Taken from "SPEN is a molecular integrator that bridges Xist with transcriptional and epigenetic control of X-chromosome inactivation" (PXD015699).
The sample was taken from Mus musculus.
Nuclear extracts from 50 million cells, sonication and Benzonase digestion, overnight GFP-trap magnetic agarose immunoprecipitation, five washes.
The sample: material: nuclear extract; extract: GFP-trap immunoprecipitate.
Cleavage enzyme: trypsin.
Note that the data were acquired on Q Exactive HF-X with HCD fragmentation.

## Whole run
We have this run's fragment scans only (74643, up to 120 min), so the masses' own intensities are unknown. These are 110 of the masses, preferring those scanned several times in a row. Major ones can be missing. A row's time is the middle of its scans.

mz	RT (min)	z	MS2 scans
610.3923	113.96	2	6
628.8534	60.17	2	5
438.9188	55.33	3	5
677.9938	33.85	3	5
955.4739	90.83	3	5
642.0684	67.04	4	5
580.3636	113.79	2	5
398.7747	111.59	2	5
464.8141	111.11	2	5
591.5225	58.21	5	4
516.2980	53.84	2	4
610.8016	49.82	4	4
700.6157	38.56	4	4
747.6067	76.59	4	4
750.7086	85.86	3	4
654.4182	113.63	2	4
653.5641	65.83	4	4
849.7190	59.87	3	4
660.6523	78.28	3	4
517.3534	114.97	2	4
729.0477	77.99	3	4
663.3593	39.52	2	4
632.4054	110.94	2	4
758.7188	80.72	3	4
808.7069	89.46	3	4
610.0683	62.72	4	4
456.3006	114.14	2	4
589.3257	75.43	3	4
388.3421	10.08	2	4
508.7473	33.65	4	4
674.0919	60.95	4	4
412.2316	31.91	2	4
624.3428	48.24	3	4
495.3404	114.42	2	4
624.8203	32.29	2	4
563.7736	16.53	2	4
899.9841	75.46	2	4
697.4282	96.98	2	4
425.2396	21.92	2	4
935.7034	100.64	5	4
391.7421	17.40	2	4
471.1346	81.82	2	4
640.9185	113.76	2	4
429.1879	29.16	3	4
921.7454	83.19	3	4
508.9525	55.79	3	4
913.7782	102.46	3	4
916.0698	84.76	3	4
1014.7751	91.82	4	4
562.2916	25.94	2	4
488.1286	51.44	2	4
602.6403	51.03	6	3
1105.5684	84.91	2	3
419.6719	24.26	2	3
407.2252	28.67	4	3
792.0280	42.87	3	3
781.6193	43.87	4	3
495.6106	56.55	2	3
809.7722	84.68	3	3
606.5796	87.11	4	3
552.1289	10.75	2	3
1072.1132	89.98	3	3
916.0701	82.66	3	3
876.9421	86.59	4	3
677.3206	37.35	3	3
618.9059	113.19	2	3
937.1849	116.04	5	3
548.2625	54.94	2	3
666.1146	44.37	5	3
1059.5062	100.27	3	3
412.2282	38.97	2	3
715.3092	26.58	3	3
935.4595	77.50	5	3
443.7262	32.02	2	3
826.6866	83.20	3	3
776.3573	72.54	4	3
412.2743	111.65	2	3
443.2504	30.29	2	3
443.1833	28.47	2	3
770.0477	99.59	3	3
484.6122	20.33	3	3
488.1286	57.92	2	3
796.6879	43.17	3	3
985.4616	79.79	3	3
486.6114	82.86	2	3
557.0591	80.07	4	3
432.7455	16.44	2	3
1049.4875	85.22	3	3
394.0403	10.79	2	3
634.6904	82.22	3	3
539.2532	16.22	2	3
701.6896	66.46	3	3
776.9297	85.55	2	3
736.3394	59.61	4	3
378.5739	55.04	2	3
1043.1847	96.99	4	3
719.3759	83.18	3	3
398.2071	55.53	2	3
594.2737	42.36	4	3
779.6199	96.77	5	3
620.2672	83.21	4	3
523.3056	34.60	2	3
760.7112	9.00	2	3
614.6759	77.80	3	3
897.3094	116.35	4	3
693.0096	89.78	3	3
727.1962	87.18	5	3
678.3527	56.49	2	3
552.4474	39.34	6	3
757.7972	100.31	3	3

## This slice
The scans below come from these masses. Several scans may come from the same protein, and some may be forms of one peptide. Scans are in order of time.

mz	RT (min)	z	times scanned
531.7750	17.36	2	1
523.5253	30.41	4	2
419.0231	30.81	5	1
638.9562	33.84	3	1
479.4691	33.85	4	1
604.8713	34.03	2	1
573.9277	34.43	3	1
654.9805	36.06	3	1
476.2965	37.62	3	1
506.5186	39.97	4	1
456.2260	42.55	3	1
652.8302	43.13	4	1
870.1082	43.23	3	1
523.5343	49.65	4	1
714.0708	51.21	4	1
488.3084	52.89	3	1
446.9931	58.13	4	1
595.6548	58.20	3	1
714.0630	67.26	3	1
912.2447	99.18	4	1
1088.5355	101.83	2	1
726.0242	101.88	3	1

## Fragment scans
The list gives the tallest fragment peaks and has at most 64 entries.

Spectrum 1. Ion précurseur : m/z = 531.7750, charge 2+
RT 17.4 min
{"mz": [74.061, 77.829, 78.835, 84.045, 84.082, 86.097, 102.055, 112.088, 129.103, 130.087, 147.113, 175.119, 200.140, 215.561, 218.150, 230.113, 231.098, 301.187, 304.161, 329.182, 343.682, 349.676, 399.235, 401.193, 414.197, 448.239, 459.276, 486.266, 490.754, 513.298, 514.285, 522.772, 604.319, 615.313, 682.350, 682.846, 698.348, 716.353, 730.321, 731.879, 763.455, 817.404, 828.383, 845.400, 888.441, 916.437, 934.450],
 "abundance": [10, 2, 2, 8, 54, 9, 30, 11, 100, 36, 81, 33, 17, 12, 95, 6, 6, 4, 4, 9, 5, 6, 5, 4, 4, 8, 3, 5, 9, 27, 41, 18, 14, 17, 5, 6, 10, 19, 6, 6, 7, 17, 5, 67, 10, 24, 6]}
Ion assignments: {"147.113": "y1", "218.150": "y2", "448.239": "y4", "399.235": "b3", "486.266": "b4", "615.313": "b5", "716.353": "b6", "845.400": "b7", "916.437": "b8", "129.103": "y1-H2O", "130.087": "y1-NH3", "200.140": "y2-H2O", "329.182": "y3-H2O", "888.441": "y8-H2O", "698.348": "b6-H2O", "349.676": "b6-H2O^2", "828.383": "b7-NH3", "414.197": "b7-H2O^2", "817.404": "a7", "522.772": "precursor-H2O^2", "231.098": "internal-ET", "74.061": "immonium T", "84.045": "immonium E-H2O", "84.082": "immonium K-NH3", "86.097": "immonium L/I", "102.055": "immonium E", "112.088": "immonium R-NH3"}
Top hit: REISETEAK
Reliability: very high
Source protein: Transcription factor E3 (Tfe3, Q64092)

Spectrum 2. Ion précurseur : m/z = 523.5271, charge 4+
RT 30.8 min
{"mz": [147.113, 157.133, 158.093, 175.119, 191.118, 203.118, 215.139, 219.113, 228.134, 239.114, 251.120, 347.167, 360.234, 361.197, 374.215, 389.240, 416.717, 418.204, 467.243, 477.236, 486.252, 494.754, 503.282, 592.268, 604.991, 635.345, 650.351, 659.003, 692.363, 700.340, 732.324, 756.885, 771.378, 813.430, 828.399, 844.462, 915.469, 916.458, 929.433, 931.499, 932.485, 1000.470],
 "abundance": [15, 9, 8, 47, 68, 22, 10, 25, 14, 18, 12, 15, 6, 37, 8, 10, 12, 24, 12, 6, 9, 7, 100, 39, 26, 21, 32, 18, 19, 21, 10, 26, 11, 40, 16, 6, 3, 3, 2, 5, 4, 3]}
Ion assignments: {"175.119": "y1", "374.215": "y3", "635.345": "y10^2", "692.363": "y11^2", "756.885": "y12^2", "813.430": "y13^2", "932.485": "y15^2", "228.134": "b2", "158.093": "y1-NH3"}
Top hit: VQTHLENPTRYHLQQAR
Reliability: very high
Source protein: Transcription factor E3 (Tfe3, Q64092)

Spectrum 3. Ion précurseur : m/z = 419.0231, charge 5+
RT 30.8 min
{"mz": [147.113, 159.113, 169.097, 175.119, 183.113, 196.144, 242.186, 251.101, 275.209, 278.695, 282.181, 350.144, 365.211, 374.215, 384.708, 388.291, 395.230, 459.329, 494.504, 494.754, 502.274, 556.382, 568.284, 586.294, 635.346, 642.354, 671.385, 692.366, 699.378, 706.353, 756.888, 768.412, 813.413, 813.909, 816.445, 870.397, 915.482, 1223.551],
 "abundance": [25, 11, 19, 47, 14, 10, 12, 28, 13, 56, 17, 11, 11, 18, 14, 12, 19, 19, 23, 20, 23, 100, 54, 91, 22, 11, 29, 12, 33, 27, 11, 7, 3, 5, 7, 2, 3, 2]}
Same neutral mass as scan 2, in a different charge state and at about the same time. Recurring here: scan 2's y1, y3, y10^2, y11^2 and y12^2.
Ion assignments: {"175.119": "y1", "374.215": "y3", "502.274": "y4", "915.482": "y7", "635.346": "y10^2", "692.366": "y11^2", "756.888": "y12^2"}
Top hit: VQTHLENPTRYHLQQAR
Reliability: very high
Source protein: Transcription factor E3 (Tfe3, Q64092)
Further peaks fit a co-eluting peptide: ERGGVSLPALKK (3+), giving y1 147.113, y2 275.209, y3 388.291, y4 459.329, y5 556.382, b6 586.294, b7 699.378

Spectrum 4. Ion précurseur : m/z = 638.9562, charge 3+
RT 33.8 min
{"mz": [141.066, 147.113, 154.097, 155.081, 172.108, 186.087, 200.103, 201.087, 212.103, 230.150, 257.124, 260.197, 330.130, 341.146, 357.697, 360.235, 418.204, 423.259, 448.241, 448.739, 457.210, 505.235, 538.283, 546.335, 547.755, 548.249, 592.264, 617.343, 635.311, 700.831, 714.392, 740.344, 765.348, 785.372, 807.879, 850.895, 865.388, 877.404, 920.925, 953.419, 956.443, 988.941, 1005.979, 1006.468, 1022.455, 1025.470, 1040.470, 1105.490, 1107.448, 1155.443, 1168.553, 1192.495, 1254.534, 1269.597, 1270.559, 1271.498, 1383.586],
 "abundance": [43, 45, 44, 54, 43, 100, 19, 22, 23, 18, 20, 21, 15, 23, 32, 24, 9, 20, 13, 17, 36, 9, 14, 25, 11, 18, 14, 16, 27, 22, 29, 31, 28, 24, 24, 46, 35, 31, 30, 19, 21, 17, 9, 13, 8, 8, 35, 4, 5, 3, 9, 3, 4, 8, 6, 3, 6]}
Ion assignments: {"147.113": "y1", "260.197": "y2", "423.259": "y3", "538.283": "y4", "740.344": "y6", "877.404": "y7", "1040.470": "y8", "1168.553": "y9", "1269.597": "y10", "635.311": "y10^2", "700.831": "y11^2", "765.348": "y12^2", "865.388": "y14^2", "186.087": "b2", "257.124": "b3", "1022.455": "y8-H2O", "330.130": "internal-AEE"}
Top hit: ANAEEMTKYHSDDYIK
Reliability: very high
Source protein: Histone deacetylase 1 (Hdac1, O09106)

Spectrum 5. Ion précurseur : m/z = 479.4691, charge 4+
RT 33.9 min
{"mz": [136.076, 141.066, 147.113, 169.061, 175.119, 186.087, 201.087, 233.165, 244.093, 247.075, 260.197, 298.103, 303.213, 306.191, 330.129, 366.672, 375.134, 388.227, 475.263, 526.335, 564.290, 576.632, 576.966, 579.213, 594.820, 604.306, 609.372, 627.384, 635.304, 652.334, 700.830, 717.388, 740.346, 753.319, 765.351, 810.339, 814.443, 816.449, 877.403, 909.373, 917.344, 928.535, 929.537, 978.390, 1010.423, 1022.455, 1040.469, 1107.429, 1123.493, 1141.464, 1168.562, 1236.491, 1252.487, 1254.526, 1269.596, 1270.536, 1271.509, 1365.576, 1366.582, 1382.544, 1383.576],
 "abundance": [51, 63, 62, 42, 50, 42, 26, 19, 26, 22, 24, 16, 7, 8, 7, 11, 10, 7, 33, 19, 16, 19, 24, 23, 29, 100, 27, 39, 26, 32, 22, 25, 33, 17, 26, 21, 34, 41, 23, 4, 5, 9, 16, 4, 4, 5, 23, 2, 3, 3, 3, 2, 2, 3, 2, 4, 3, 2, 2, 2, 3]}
Same neutral mass as scan 4, in a different charge state and at about the same time. Shared peaks include scan 4's y2, y6, y7, y8, y9, y10^2, y11^2 and y12^2.
Ion assignments: {"147.113": "y1", "260.197": "y2", "740.346": "y6", "877.403": "y7", "1040.469": "y8", "1168.562": "y9", "635.304": "y10^2", "700.830": "y11^2", "765.351": "y12^2", "186.087": "b2", "1022.455": "y8-H2O", "169.061": "b2-NH3", "330.129": "internal-AEE", "136.076": "immonium Y"}
Top hit: ANAEEMTKYHSDDYIK
Reliability: very high
Source protein: Histone deacetylase 1 (Hdac1, O09106)

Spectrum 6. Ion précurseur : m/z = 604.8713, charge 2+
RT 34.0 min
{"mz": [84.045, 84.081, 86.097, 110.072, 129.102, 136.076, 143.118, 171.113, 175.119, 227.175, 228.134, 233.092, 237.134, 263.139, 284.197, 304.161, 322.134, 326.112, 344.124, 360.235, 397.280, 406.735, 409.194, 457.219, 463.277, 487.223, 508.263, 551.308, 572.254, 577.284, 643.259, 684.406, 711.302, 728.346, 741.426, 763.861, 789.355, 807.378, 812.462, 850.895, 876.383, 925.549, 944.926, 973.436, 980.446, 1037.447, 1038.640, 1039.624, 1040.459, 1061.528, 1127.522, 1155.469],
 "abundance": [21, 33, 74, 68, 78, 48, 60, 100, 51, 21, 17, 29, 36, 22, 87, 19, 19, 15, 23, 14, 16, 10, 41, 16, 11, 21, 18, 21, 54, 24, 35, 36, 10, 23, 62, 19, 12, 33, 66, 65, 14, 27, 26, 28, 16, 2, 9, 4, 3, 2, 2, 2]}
Ion assignments: {"175.119": "y1", "684.406": "y6", "812.462": "y7", "406.735": "y7^2", "925.549": "y8", "463.277": "y8^2", "1038.640": "y9", "171.113": "b2", "284.197": "b3", "397.280": "b4", "143.118": "a2", "84.045": "immonium Q-NH3", "86.097": "immonium L/I"}
Top hit: LGLIQILADPR
Reliability: moderate

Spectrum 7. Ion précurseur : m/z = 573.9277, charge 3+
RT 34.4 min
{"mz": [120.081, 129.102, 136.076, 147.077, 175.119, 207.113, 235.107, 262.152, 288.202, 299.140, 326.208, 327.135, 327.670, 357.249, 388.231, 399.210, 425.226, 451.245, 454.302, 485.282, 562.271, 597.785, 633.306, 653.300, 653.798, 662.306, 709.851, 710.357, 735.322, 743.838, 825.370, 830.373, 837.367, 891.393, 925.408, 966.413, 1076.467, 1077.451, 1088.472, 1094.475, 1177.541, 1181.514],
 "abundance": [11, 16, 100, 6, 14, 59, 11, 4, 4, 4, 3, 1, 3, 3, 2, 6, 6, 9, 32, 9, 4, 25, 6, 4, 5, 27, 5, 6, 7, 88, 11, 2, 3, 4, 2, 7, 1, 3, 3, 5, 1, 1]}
Ion assignments: nothing assigned
Top hit: no confident match

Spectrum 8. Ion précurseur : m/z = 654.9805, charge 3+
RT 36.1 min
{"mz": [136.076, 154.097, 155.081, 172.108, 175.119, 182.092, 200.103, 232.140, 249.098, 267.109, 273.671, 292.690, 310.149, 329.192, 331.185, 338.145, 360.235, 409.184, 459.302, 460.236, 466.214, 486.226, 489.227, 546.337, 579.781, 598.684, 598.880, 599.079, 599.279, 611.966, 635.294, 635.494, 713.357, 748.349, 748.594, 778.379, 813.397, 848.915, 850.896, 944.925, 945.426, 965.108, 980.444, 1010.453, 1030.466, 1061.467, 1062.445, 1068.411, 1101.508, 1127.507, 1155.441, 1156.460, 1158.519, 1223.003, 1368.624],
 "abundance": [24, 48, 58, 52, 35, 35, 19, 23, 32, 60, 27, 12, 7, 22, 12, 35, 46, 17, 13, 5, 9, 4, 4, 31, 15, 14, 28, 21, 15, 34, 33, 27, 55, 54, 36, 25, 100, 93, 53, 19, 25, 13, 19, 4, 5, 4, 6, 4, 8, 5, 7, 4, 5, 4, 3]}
Ion assignments: {"175.119": "y1", "329.192": "y3", "1101.508": "y11", "713.357": "y14^2", "813.397": "y16^2", "848.915": "y17^2", "611.966": "y18^3", "267.109": "b2", "338.145": "b3", "409.184": "b4", "489.227": "b9^2", "599.279": "y6-NH3", "249.098": "b2-H2O", "1030.466": "b10-H2O", "310.149": "a3"}
Top hit: [Acetyl]-SHAAEPARDAVEASAEGPR
Reliability: high
Source protein: Transcription factor E3 (Tfe3, Q64092)

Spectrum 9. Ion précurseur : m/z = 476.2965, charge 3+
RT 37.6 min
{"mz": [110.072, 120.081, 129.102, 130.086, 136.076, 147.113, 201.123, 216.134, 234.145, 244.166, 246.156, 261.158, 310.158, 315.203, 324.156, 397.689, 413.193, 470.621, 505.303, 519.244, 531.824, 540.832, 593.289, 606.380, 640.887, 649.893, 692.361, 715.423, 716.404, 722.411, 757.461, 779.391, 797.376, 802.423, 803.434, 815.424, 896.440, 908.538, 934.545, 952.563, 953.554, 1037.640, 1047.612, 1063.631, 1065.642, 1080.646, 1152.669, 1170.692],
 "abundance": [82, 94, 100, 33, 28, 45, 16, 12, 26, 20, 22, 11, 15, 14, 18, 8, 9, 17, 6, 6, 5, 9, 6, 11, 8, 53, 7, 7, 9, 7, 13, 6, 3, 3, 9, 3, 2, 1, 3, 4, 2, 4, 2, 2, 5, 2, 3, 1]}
Ion assignments: {"147.113": "y1", "234.145": "y2", "505.303": "y5", "715.423": "y7", "606.380": "y11^2", "649.893": "y12^2", "216.134": "b2", "1080.646": "b10", "540.832": "b10^2", "640.887": "b12^2", "129.102": "y1-H2O", "130.086": "y1-NH3", "1063.631": "b10-NH3", "531.824": "b10-H2O^2", "470.621": "precursor-NH3^3"}
Top hit: KSQVRLPLGTLSK
Reliability: very high
Source protein: mRNA cap guanine-N(7) methyltransferase (Rnmt, Q9D0L8)

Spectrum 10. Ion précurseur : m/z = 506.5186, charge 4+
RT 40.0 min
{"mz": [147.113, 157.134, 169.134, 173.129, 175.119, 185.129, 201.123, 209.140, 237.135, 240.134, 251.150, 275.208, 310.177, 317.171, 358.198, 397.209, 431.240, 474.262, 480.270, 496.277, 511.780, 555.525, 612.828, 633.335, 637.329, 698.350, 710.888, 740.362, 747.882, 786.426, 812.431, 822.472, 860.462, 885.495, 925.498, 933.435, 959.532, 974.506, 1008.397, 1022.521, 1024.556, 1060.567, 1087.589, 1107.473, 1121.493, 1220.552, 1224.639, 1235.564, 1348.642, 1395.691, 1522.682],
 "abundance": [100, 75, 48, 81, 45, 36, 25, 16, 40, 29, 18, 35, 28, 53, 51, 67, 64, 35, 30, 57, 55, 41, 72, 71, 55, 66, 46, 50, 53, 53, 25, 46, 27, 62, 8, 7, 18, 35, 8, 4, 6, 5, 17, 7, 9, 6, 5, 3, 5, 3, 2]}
Ion assignments: {"147.113": "y1", "275.208": "y2", "251.150": "y6^3", "822.472": "y7", "959.532": "y8", "480.270": "y8^2", "1395.691": "y12", "698.350": "y12^2", "747.882": "y13^2", "637.329": "y17^3", "185.129": "b2", "157.134": "a2"}
Top hit: LASEKVGDYTHAAEYLKK
Reliability: very high
Source protein: mRNA cap guanine-N(7) methyltransferase (Rnmt, Q9D0L8)

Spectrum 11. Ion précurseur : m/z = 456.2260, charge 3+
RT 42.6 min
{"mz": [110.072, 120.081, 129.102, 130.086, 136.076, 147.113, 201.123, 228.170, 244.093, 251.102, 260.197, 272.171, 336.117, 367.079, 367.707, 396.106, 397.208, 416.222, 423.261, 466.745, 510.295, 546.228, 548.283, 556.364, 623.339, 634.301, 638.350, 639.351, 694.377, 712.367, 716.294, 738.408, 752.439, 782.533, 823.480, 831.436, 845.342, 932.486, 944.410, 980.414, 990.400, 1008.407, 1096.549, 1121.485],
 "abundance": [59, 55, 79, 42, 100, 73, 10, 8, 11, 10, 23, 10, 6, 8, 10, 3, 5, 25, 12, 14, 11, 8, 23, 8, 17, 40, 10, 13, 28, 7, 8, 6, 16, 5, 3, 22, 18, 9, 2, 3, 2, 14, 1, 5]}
Ion assignments: {"147.113": "y1", "260.197": "y2", "423.261": "y3", "623.339": "y5", "694.377": "y6", "831.436": "y7", "416.222": "y7^2", "932.486": "y8", "466.745": "y8^2", "548.283": "y9^2", "634.301": "y11^2", "944.410": "b9", "130.086": "y1-NH3", "129.102": "a2", "336.117": "internal-GDY", "110.072": "immonium H", "136.076": "immonium Y"}
Top hit: VGDYTHAAEYLK
Reliability: very high
Source protein: mRNA cap guanine-N(7) methyltransferase (Rnmt, Q9D0L8)

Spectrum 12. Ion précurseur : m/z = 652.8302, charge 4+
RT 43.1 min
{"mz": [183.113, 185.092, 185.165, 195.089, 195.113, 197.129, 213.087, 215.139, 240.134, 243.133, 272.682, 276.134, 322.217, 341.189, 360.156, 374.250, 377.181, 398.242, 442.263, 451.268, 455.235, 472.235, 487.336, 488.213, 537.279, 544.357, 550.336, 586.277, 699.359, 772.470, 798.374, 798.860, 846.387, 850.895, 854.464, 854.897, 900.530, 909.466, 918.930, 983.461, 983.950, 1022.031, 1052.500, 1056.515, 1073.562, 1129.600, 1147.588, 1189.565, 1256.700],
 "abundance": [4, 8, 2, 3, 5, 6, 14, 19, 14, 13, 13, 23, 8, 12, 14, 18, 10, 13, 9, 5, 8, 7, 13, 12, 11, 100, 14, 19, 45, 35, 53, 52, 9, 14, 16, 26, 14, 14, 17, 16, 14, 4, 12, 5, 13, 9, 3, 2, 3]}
Ion assignments: {"374.250": "y3", "487.336": "y4", "544.357": "y5", "272.682": "y5^2", "322.217": "y6^2", "772.470": "y7", "900.530": "y8", "1256.700": "y11", "1022.031": "y19^2", "243.133": "b2", "1052.500": "b11", "1189.565": "b12", "854.897": "b16^2", "918.930": "b17^2", "983.461": "b18^2", "586.277": "b12-H2O^2", "846.387": "b16-NH3^2", "215.139": "a2", "195.089": "internal-GH"}
Top hit: LEEGHSSAVAAHYNELQEVGLAKR
Reliability: high
Source protein: mRNA cap guanine-N(7) methyltransferase (Rnmt, Q9D0L8)

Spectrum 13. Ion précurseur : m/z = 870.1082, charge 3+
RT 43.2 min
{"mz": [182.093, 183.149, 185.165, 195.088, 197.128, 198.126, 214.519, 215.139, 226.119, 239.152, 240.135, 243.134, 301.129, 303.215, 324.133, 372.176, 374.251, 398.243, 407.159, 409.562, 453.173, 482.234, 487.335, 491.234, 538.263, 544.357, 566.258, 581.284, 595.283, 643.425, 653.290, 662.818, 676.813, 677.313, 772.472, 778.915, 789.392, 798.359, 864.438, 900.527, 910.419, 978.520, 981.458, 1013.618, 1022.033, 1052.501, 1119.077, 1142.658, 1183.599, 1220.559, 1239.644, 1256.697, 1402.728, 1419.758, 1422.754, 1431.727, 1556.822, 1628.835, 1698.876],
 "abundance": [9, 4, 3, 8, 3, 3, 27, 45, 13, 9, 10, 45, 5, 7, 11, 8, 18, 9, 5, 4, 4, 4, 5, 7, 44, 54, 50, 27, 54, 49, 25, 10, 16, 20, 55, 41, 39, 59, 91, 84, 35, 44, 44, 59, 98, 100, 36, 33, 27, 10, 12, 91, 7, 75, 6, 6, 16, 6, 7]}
The same neutral mass as scan 12, in a different charge state and at about the same time. Recurring here: that scan's b11, y3, y4, y5, y7, y8, y11 and y19^2.
Ion assignments: {"303.215": "y2", "374.251": "y3", "487.335": "y4", "544.357": "y5", "643.425": "y6", "772.472": "y7", "900.527": "y8", "1013.618": "y9", "1142.658": "y10", "1256.697": "y11", "1419.758": "y12", "1556.822": "y13", "778.915": "y13^2", "1698.876": "y15", "978.520": "y18^2", "1022.033": "y19^2", "1119.077": "y21^2", "1183.599": "y22^2", "243.134": "b2", "372.176": "b3", "566.258": "b5", "653.290": "b6", "910.419": "b9", "981.458": "b10", "491.234": "b10^2", "1052.501": "b11", "595.283": "b12^2", "676.813": "b13^2", "798.359": "b15^2", "1402.728": "y12-NH3", "482.234": "b10-H2O^2", "215.139": "a2", "538.263": "a5", "864.438": "precursor-NH3^3", "195.088": "internal-GH", "301.129": "internal-HY", "324.133": "internal-EGH", "407.159": "internal-YNE", "453.173": "internal-EEGH", "677.313": "b13^2 M+1"}
Top hit: LEEGHSSAVAAHYNELQEVGLAKR
Reliability: very high
Source protein: mRNA cap guanine-N(7) methyltransferase (Rnmt, Q9D0L8)

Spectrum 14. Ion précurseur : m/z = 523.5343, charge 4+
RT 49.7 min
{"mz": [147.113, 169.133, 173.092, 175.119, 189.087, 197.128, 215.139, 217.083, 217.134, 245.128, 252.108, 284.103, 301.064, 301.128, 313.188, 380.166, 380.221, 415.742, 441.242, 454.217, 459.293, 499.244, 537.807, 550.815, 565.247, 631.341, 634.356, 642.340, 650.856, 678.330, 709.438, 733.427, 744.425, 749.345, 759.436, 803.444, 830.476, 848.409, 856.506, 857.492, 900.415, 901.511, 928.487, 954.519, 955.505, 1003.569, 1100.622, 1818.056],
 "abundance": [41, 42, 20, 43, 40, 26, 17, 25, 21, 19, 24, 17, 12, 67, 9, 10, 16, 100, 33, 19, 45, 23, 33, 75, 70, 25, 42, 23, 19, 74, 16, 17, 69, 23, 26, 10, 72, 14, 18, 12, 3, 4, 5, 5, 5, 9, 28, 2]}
Ion assignments: {"147.113": "y1", "459.293": "y4", "709.438": "y6", "856.506": "y7", "1003.569": "y8", "1100.622": "y9", "550.815": "y9^2", "650.856": "y11^2", "252.108": "b2", "380.166": "b3", "565.247": "b5", "678.330": "b6", "642.340": "y11-NH3^2", "313.188": "internal-PSK"}
Top hit: NHQGQLIAEPFFHLPSKK
Reliability: very high
Source protein: Protein polybromo-1 (Pbrm1, Q8BSQ9)

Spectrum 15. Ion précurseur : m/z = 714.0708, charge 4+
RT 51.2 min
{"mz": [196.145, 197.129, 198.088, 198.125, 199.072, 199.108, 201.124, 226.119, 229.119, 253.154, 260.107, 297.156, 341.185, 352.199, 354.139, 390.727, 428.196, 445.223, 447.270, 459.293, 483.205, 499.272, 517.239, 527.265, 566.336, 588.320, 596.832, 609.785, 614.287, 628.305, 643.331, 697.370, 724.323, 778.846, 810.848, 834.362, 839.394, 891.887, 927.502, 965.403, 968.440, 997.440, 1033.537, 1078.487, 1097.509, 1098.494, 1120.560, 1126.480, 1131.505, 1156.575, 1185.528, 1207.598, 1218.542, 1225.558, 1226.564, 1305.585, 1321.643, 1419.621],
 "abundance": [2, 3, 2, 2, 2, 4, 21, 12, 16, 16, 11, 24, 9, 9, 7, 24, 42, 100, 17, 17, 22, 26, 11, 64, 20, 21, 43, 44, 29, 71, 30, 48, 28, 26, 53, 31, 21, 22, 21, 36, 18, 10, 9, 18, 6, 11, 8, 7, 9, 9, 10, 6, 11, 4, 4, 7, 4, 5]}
Ion assignments: {"459.293": "y4", "968.440": "y8", "1131.505": "y9", "1218.542": "y10", "1305.585": "y11", "1419.621": "y12", "260.107": "b2", "517.239": "b4", "965.403": "b8", "483.205": "b8^2", "1078.487": "b9", "643.331": "y6-H3PO4", "1033.537": "y9-H3PO4", "1120.560": "y10-H3PO4", "1207.598": "y11-H3PO4", "1321.643": "y12-H3PO4"}
Top hit: MQKEFGEDLVEQNSSYVQDS[Phospho]PSKK
Reliability: high
Source protein: mRNA cap guanine-N(7) methyltransferase (Rnmt, Q9D0L8)

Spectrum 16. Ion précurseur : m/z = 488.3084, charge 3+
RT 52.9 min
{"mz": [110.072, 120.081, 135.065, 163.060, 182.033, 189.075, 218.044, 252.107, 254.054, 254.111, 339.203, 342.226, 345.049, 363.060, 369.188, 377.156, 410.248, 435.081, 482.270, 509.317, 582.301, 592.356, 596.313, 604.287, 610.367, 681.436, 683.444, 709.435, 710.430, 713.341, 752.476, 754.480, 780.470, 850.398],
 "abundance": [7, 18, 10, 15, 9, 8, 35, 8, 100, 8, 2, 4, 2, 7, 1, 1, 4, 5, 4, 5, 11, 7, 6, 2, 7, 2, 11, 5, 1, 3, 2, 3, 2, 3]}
Ion assignments: {"683.444": "y7", "342.226": "y7^2", "754.480": "y8", "410.248": "b4", "509.317": "b5", "610.367": "b6", "709.435": "b7", "780.470": "b8", "592.356": "b6-H2O", "681.436": "a7", "752.476": "a8"}
Top hit: RGPVVTVAPLGAVVK
Reliability: high
Source protein: Peroxisomal leader peptide-processing protease (Tysnd1, Q9DBA6)
Further peaks fit a co-eluting peptide: DRPINFTQQHMPYFR (4+), giving b3 369.188, b4 482.270, y4 582.301, b5 596.313, y5 713.341, y6 850.398

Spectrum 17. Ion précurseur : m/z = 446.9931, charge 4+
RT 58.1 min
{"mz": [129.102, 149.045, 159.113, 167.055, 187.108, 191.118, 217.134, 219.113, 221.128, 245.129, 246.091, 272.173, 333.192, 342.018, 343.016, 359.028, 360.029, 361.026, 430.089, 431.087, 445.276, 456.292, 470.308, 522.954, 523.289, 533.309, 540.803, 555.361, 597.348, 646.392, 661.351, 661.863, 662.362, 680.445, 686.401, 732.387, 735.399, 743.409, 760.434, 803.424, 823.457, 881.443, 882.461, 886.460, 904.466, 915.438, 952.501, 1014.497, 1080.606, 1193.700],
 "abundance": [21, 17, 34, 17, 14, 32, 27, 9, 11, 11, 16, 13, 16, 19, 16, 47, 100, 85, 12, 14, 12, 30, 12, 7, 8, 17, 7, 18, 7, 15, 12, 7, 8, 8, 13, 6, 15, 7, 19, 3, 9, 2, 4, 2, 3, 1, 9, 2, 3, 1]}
Ion assignments: {"272.173": "y2", "456.292": "y4", "555.361": "y5", "686.401": "y6", "823.457": "y7", "952.501": "y8", "1080.606": "y9", "540.803": "y9^2", "1193.700": "y10", "597.348": "y10^2", "661.863": "y11^2", "735.399": "y12^2", "522.954": "y13^3", "219.113": "b2", "191.118": "a2", "523.289": "y13^3 M+1", "662.362": "y11^2 M+1"}
Top hit: FAPFEIKEHMVLAPR
Reliability: very high
Source protein: Chromatin assembly factor 1 subunit A (Chaf1a, Q9QWF0)
Further peaks fit a co-eluting peptide: SVFTTAASELANK (3+), giving b2 187.108, y4 445.276, y6 661.351, y7 732.387, y8 803.424

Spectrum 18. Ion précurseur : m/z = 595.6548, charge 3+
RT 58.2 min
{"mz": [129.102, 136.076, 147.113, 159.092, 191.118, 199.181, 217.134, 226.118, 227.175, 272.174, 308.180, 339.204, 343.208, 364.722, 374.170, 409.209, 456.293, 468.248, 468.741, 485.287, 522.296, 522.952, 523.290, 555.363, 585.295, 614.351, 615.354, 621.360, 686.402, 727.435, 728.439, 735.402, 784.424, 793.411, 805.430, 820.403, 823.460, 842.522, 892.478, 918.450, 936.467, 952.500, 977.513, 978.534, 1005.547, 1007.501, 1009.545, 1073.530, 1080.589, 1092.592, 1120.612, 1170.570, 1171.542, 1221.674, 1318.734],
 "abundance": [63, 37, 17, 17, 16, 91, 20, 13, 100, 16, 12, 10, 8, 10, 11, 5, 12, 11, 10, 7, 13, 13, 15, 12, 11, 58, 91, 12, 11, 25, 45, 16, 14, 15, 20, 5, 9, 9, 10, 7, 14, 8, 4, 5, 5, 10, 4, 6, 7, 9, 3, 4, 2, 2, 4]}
The same neutral mass as scan 17, in a different charge state and at about the same time. Shared peaks include that scan's y4, y5, y6, y7, y8, y9, y12^2 and y13^3.
Ion assignments: {"272.174": "y2", "343.208": "y3", "456.293": "y4", "555.363": "y5", "686.402": "y6", "823.460": "y7", "952.500": "y8", "1080.589": "y9", "735.402": "y12^2", "522.952": "y13^3", "468.248": "y8-NH3^2", "191.118": "a2", "523.290": "y13^3 M+1"}
Top hit: FAPFEIKEHMVLAPR
Reliability: high
Source protein: Chromatin assembly factor 1 subunit A (Chaf1a, Q9QWF0)

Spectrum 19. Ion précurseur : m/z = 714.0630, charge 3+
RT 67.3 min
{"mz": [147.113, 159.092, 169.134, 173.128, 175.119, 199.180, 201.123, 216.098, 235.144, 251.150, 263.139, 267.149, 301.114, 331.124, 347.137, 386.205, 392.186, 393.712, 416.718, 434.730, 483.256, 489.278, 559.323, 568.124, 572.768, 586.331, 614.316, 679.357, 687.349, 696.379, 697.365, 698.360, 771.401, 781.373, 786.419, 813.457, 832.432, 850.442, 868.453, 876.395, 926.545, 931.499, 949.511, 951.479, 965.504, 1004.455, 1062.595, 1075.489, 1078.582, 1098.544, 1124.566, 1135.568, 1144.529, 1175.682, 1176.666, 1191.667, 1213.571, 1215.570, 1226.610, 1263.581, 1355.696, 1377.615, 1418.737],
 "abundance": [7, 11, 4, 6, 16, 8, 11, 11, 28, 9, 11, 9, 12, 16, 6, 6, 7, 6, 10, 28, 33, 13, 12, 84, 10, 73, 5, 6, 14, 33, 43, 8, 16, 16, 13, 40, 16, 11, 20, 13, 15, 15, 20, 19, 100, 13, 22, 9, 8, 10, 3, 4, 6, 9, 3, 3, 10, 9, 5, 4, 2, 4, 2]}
Ion assignments: {"175.119": "y1", "559.323": "y5", "771.401": "y7", "386.205": "y7^2", "868.453": "y8", "434.730": "y8^2", "965.504": "y9", "483.256": "y9^2", "1078.582": "y10", "1191.667": "y11", "251.150": "b2", "850.442": "b9", "949.511": "b10", "1062.595": "b11", "1175.682": "b12", "832.432": "b9-H2O", "416.718": "b9-H2O^2", "931.499": "b10-H2O", "216.098": "internal-GSA"}
Top hit: LHPGSASLSVLLPPPDVSTPR
Reliability: high
Source protein: Peroxisomal leader peptide-processing protease (Tysnd1, Q9DBA6)
Further peaks fit a co-eluting peptide: YVELFLNSTAGASGGAYEHR (3+), giving b2 263.139, y8 876.395, y10 1004.455, y11 1075.489, y14 1377.615

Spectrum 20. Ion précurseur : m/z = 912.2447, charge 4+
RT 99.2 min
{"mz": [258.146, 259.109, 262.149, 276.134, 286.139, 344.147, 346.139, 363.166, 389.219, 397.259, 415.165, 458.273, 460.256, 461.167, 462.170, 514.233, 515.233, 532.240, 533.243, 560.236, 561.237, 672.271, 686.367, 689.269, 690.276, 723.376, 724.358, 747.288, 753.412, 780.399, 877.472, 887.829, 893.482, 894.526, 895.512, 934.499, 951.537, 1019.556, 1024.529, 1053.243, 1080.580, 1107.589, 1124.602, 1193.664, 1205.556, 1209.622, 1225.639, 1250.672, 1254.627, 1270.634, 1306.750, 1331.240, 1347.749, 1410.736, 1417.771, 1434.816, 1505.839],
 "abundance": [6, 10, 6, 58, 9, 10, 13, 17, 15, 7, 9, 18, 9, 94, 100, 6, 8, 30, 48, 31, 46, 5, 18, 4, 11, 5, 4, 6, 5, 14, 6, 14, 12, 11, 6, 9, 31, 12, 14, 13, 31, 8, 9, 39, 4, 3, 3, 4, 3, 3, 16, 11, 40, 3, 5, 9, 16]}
Ion assignments: {"397.259": "y3", "951.537": "y9", "1080.580": "y10", "1193.664": "y11", "1306.750": "y12", "1434.816": "y13", "1505.839": "y14", "276.134": "b2", "389.219": "b3", "460.256": "b4", "1417.771": "y13-NH3", "1250.672": "y23-NH3^2", "259.109": "b2-NH3"}
Top hit: FQLAVEALEQEKQGLQSQIAQILEGGQQLAHLK
Reliability: high
Source protein: Nestin (Nes, Q6P5H2)
Further peaks fit a co-eluting peptide: TFNLPLLMLGGGGYTIR (2+), giving b3 363.166, y7 723.376, y8 780.399, y9 893.482, y10 1024.529, y13 1347.749

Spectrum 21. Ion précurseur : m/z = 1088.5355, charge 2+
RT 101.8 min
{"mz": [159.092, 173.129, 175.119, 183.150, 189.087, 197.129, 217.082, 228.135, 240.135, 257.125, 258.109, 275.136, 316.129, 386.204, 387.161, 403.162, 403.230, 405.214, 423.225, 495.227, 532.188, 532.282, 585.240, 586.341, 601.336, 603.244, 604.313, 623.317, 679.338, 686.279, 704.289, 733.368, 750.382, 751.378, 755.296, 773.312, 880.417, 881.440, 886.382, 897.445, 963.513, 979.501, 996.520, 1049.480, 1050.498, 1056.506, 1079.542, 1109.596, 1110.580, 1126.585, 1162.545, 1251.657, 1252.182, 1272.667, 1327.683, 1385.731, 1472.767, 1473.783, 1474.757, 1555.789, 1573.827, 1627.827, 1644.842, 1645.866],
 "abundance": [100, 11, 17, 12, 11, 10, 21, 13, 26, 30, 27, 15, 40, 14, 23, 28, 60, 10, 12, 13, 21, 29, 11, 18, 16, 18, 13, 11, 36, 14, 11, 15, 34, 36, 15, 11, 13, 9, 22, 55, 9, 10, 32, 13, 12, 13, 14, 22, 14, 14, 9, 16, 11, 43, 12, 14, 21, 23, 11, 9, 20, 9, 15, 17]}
Ion assignments: {"275.136": "y2", "403.230": "y3", "532.282": "y4", "679.338": "y5", "750.382": "y6", "897.445": "y7", "996.520": "y8", "1109.596": "y9", "1272.667": "y10", "1385.731": "y11", "1472.767": "y12", "1573.827": "y13", "1644.842": "y14", "217.082": "b2", "403.162": "b3", "603.244": "b5", "704.289": "b6", "257.125": "y2-H2O", "258.109": "y2-NH3", "386.204": "y3-NH3", "880.417": "y7-NH3", "979.501": "y8-NH3", "1555.789": "y13-H2O", "1627.827": "y14-NH3", "585.240": "b5-H2O", "686.279": "b6-H2O", "773.312": "b7-H2O", "886.382": "b8-H2O", "1162.545": "b10-H2O", "189.087": "a2", "1079.542": "precursor-H2O^2", "316.129": "internal-EW", "405.214": "internal-FEK", "495.227": "internal-FAFE", "159.092": "immonium W", "1473.783": "y12 M+1"}
Top hit: SEWEATSIYLVFAFEKQQ
Reliability: very high
Source protein: mRNA cap guanine-N(7) methyltransferase (Rnmt, Q9D0L8)

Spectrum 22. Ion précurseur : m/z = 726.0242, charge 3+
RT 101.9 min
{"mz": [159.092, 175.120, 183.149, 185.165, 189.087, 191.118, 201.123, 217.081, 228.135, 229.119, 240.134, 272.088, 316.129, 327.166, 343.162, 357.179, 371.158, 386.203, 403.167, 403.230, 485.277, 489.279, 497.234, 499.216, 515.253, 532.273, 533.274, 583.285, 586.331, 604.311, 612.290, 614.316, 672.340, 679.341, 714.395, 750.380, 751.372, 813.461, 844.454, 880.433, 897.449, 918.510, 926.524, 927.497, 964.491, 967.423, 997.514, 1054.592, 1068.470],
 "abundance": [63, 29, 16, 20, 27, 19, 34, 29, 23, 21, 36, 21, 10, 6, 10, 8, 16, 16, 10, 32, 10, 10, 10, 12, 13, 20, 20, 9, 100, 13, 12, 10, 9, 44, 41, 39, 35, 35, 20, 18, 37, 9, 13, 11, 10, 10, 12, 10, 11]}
Same neutral mass as scan 21, at another charge and at about the same time. Recurring here: scan 21's b2, y3, y4, y5, y6 and y7.
Ion assignments: {"403.230": "y3", "532.273": "y4", "679.341": "y5", "750.380": "y6", "897.449": "y7", "217.081": "b2", "386.203": "y3-NH3", "189.087": "a2", "533.274": "internal-FEKQ", "159.092": "immonium W"}
Top hit: SEWEATSIYLVFAFEKQQ
Reliability: high
Source protein: mRNA cap guanine-N(7) methyltransferase (Rnmt, Q9D0L8)

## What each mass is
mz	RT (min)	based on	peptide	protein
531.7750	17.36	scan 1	REISETEAK	Tfe3
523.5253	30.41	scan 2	VQTHLENPTRYHLQQAR	Tfe3
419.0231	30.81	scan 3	VQTHLENPTRYHLQQAR	Tfe3
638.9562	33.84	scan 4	ANAEEMTKYHSDDYIK	Hdac1
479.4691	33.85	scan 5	ANAEEMTKYHSDDYIK	Hdac1
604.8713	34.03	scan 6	LGLIQILADPR (uncertain)	-
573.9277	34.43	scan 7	unknown	-
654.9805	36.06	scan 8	[Acetyl]-SHAAEPARDAVEASAEGPR	Tfe3
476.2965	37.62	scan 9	KSQVRLPLGTLSK	Rnmt
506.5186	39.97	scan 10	LASEKVGDYTHAAEYLKK	Rnmt
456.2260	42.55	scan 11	VGDYTHAAEYLK	Rnmt
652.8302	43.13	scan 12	LEEGHSSAVAAHYNELQEVGLAKR	Rnmt
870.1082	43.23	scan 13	LEEGHSSAVAAHYNELQEVGLAKR	Rnmt
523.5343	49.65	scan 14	NHQGQLIAEPFFHLPSKK	Pbrm1
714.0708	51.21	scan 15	MQKEFGEDLVEQNSSYVQDS[Phospho]PSKK	Rnmt
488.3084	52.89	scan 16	RGPVVTVAPLGAVVK	Tysnd1
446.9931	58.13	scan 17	FAPFEIKEHMVLAPR	Chaf1a
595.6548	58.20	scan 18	FAPFEIKEHMVLAPR	Chaf1a
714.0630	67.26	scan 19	LHPGSASLSVLLPPPDVSTPR	Tysnd1
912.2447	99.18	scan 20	FQLAVEALEQEKQGLQSQIAQILEGGQQLAHLK	Nes
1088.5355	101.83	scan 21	SEWEATSIYLVFAFEKQQ	Rnmt
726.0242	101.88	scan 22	SEWEATSIYLVFAFEKQQ	Rnmt

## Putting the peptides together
- Scans 1, 2, 3 and 8: 3 peptides of Transcription factor E3 (Tfe3, Q64092). These scans cover residues 2-20, 178-194 and 330-338 of its 572 residues.
- Scans 9, 10, 11, 12, 13, 15, 21 and 22: 6 peptides of mRNA cap guanine-N(7) methyltransferase (Rnmt, Q9D0L8). These scans cover residues 45-68, 130-153 and 418-465 of its 465 residues.
- Scans 16 and 19: 2 peptides of Peroxisomal leader peptide-processing protease (Tysnd1, Q9DBA6). These scans cover residues 202-216 and 314-334 of its 568 residues.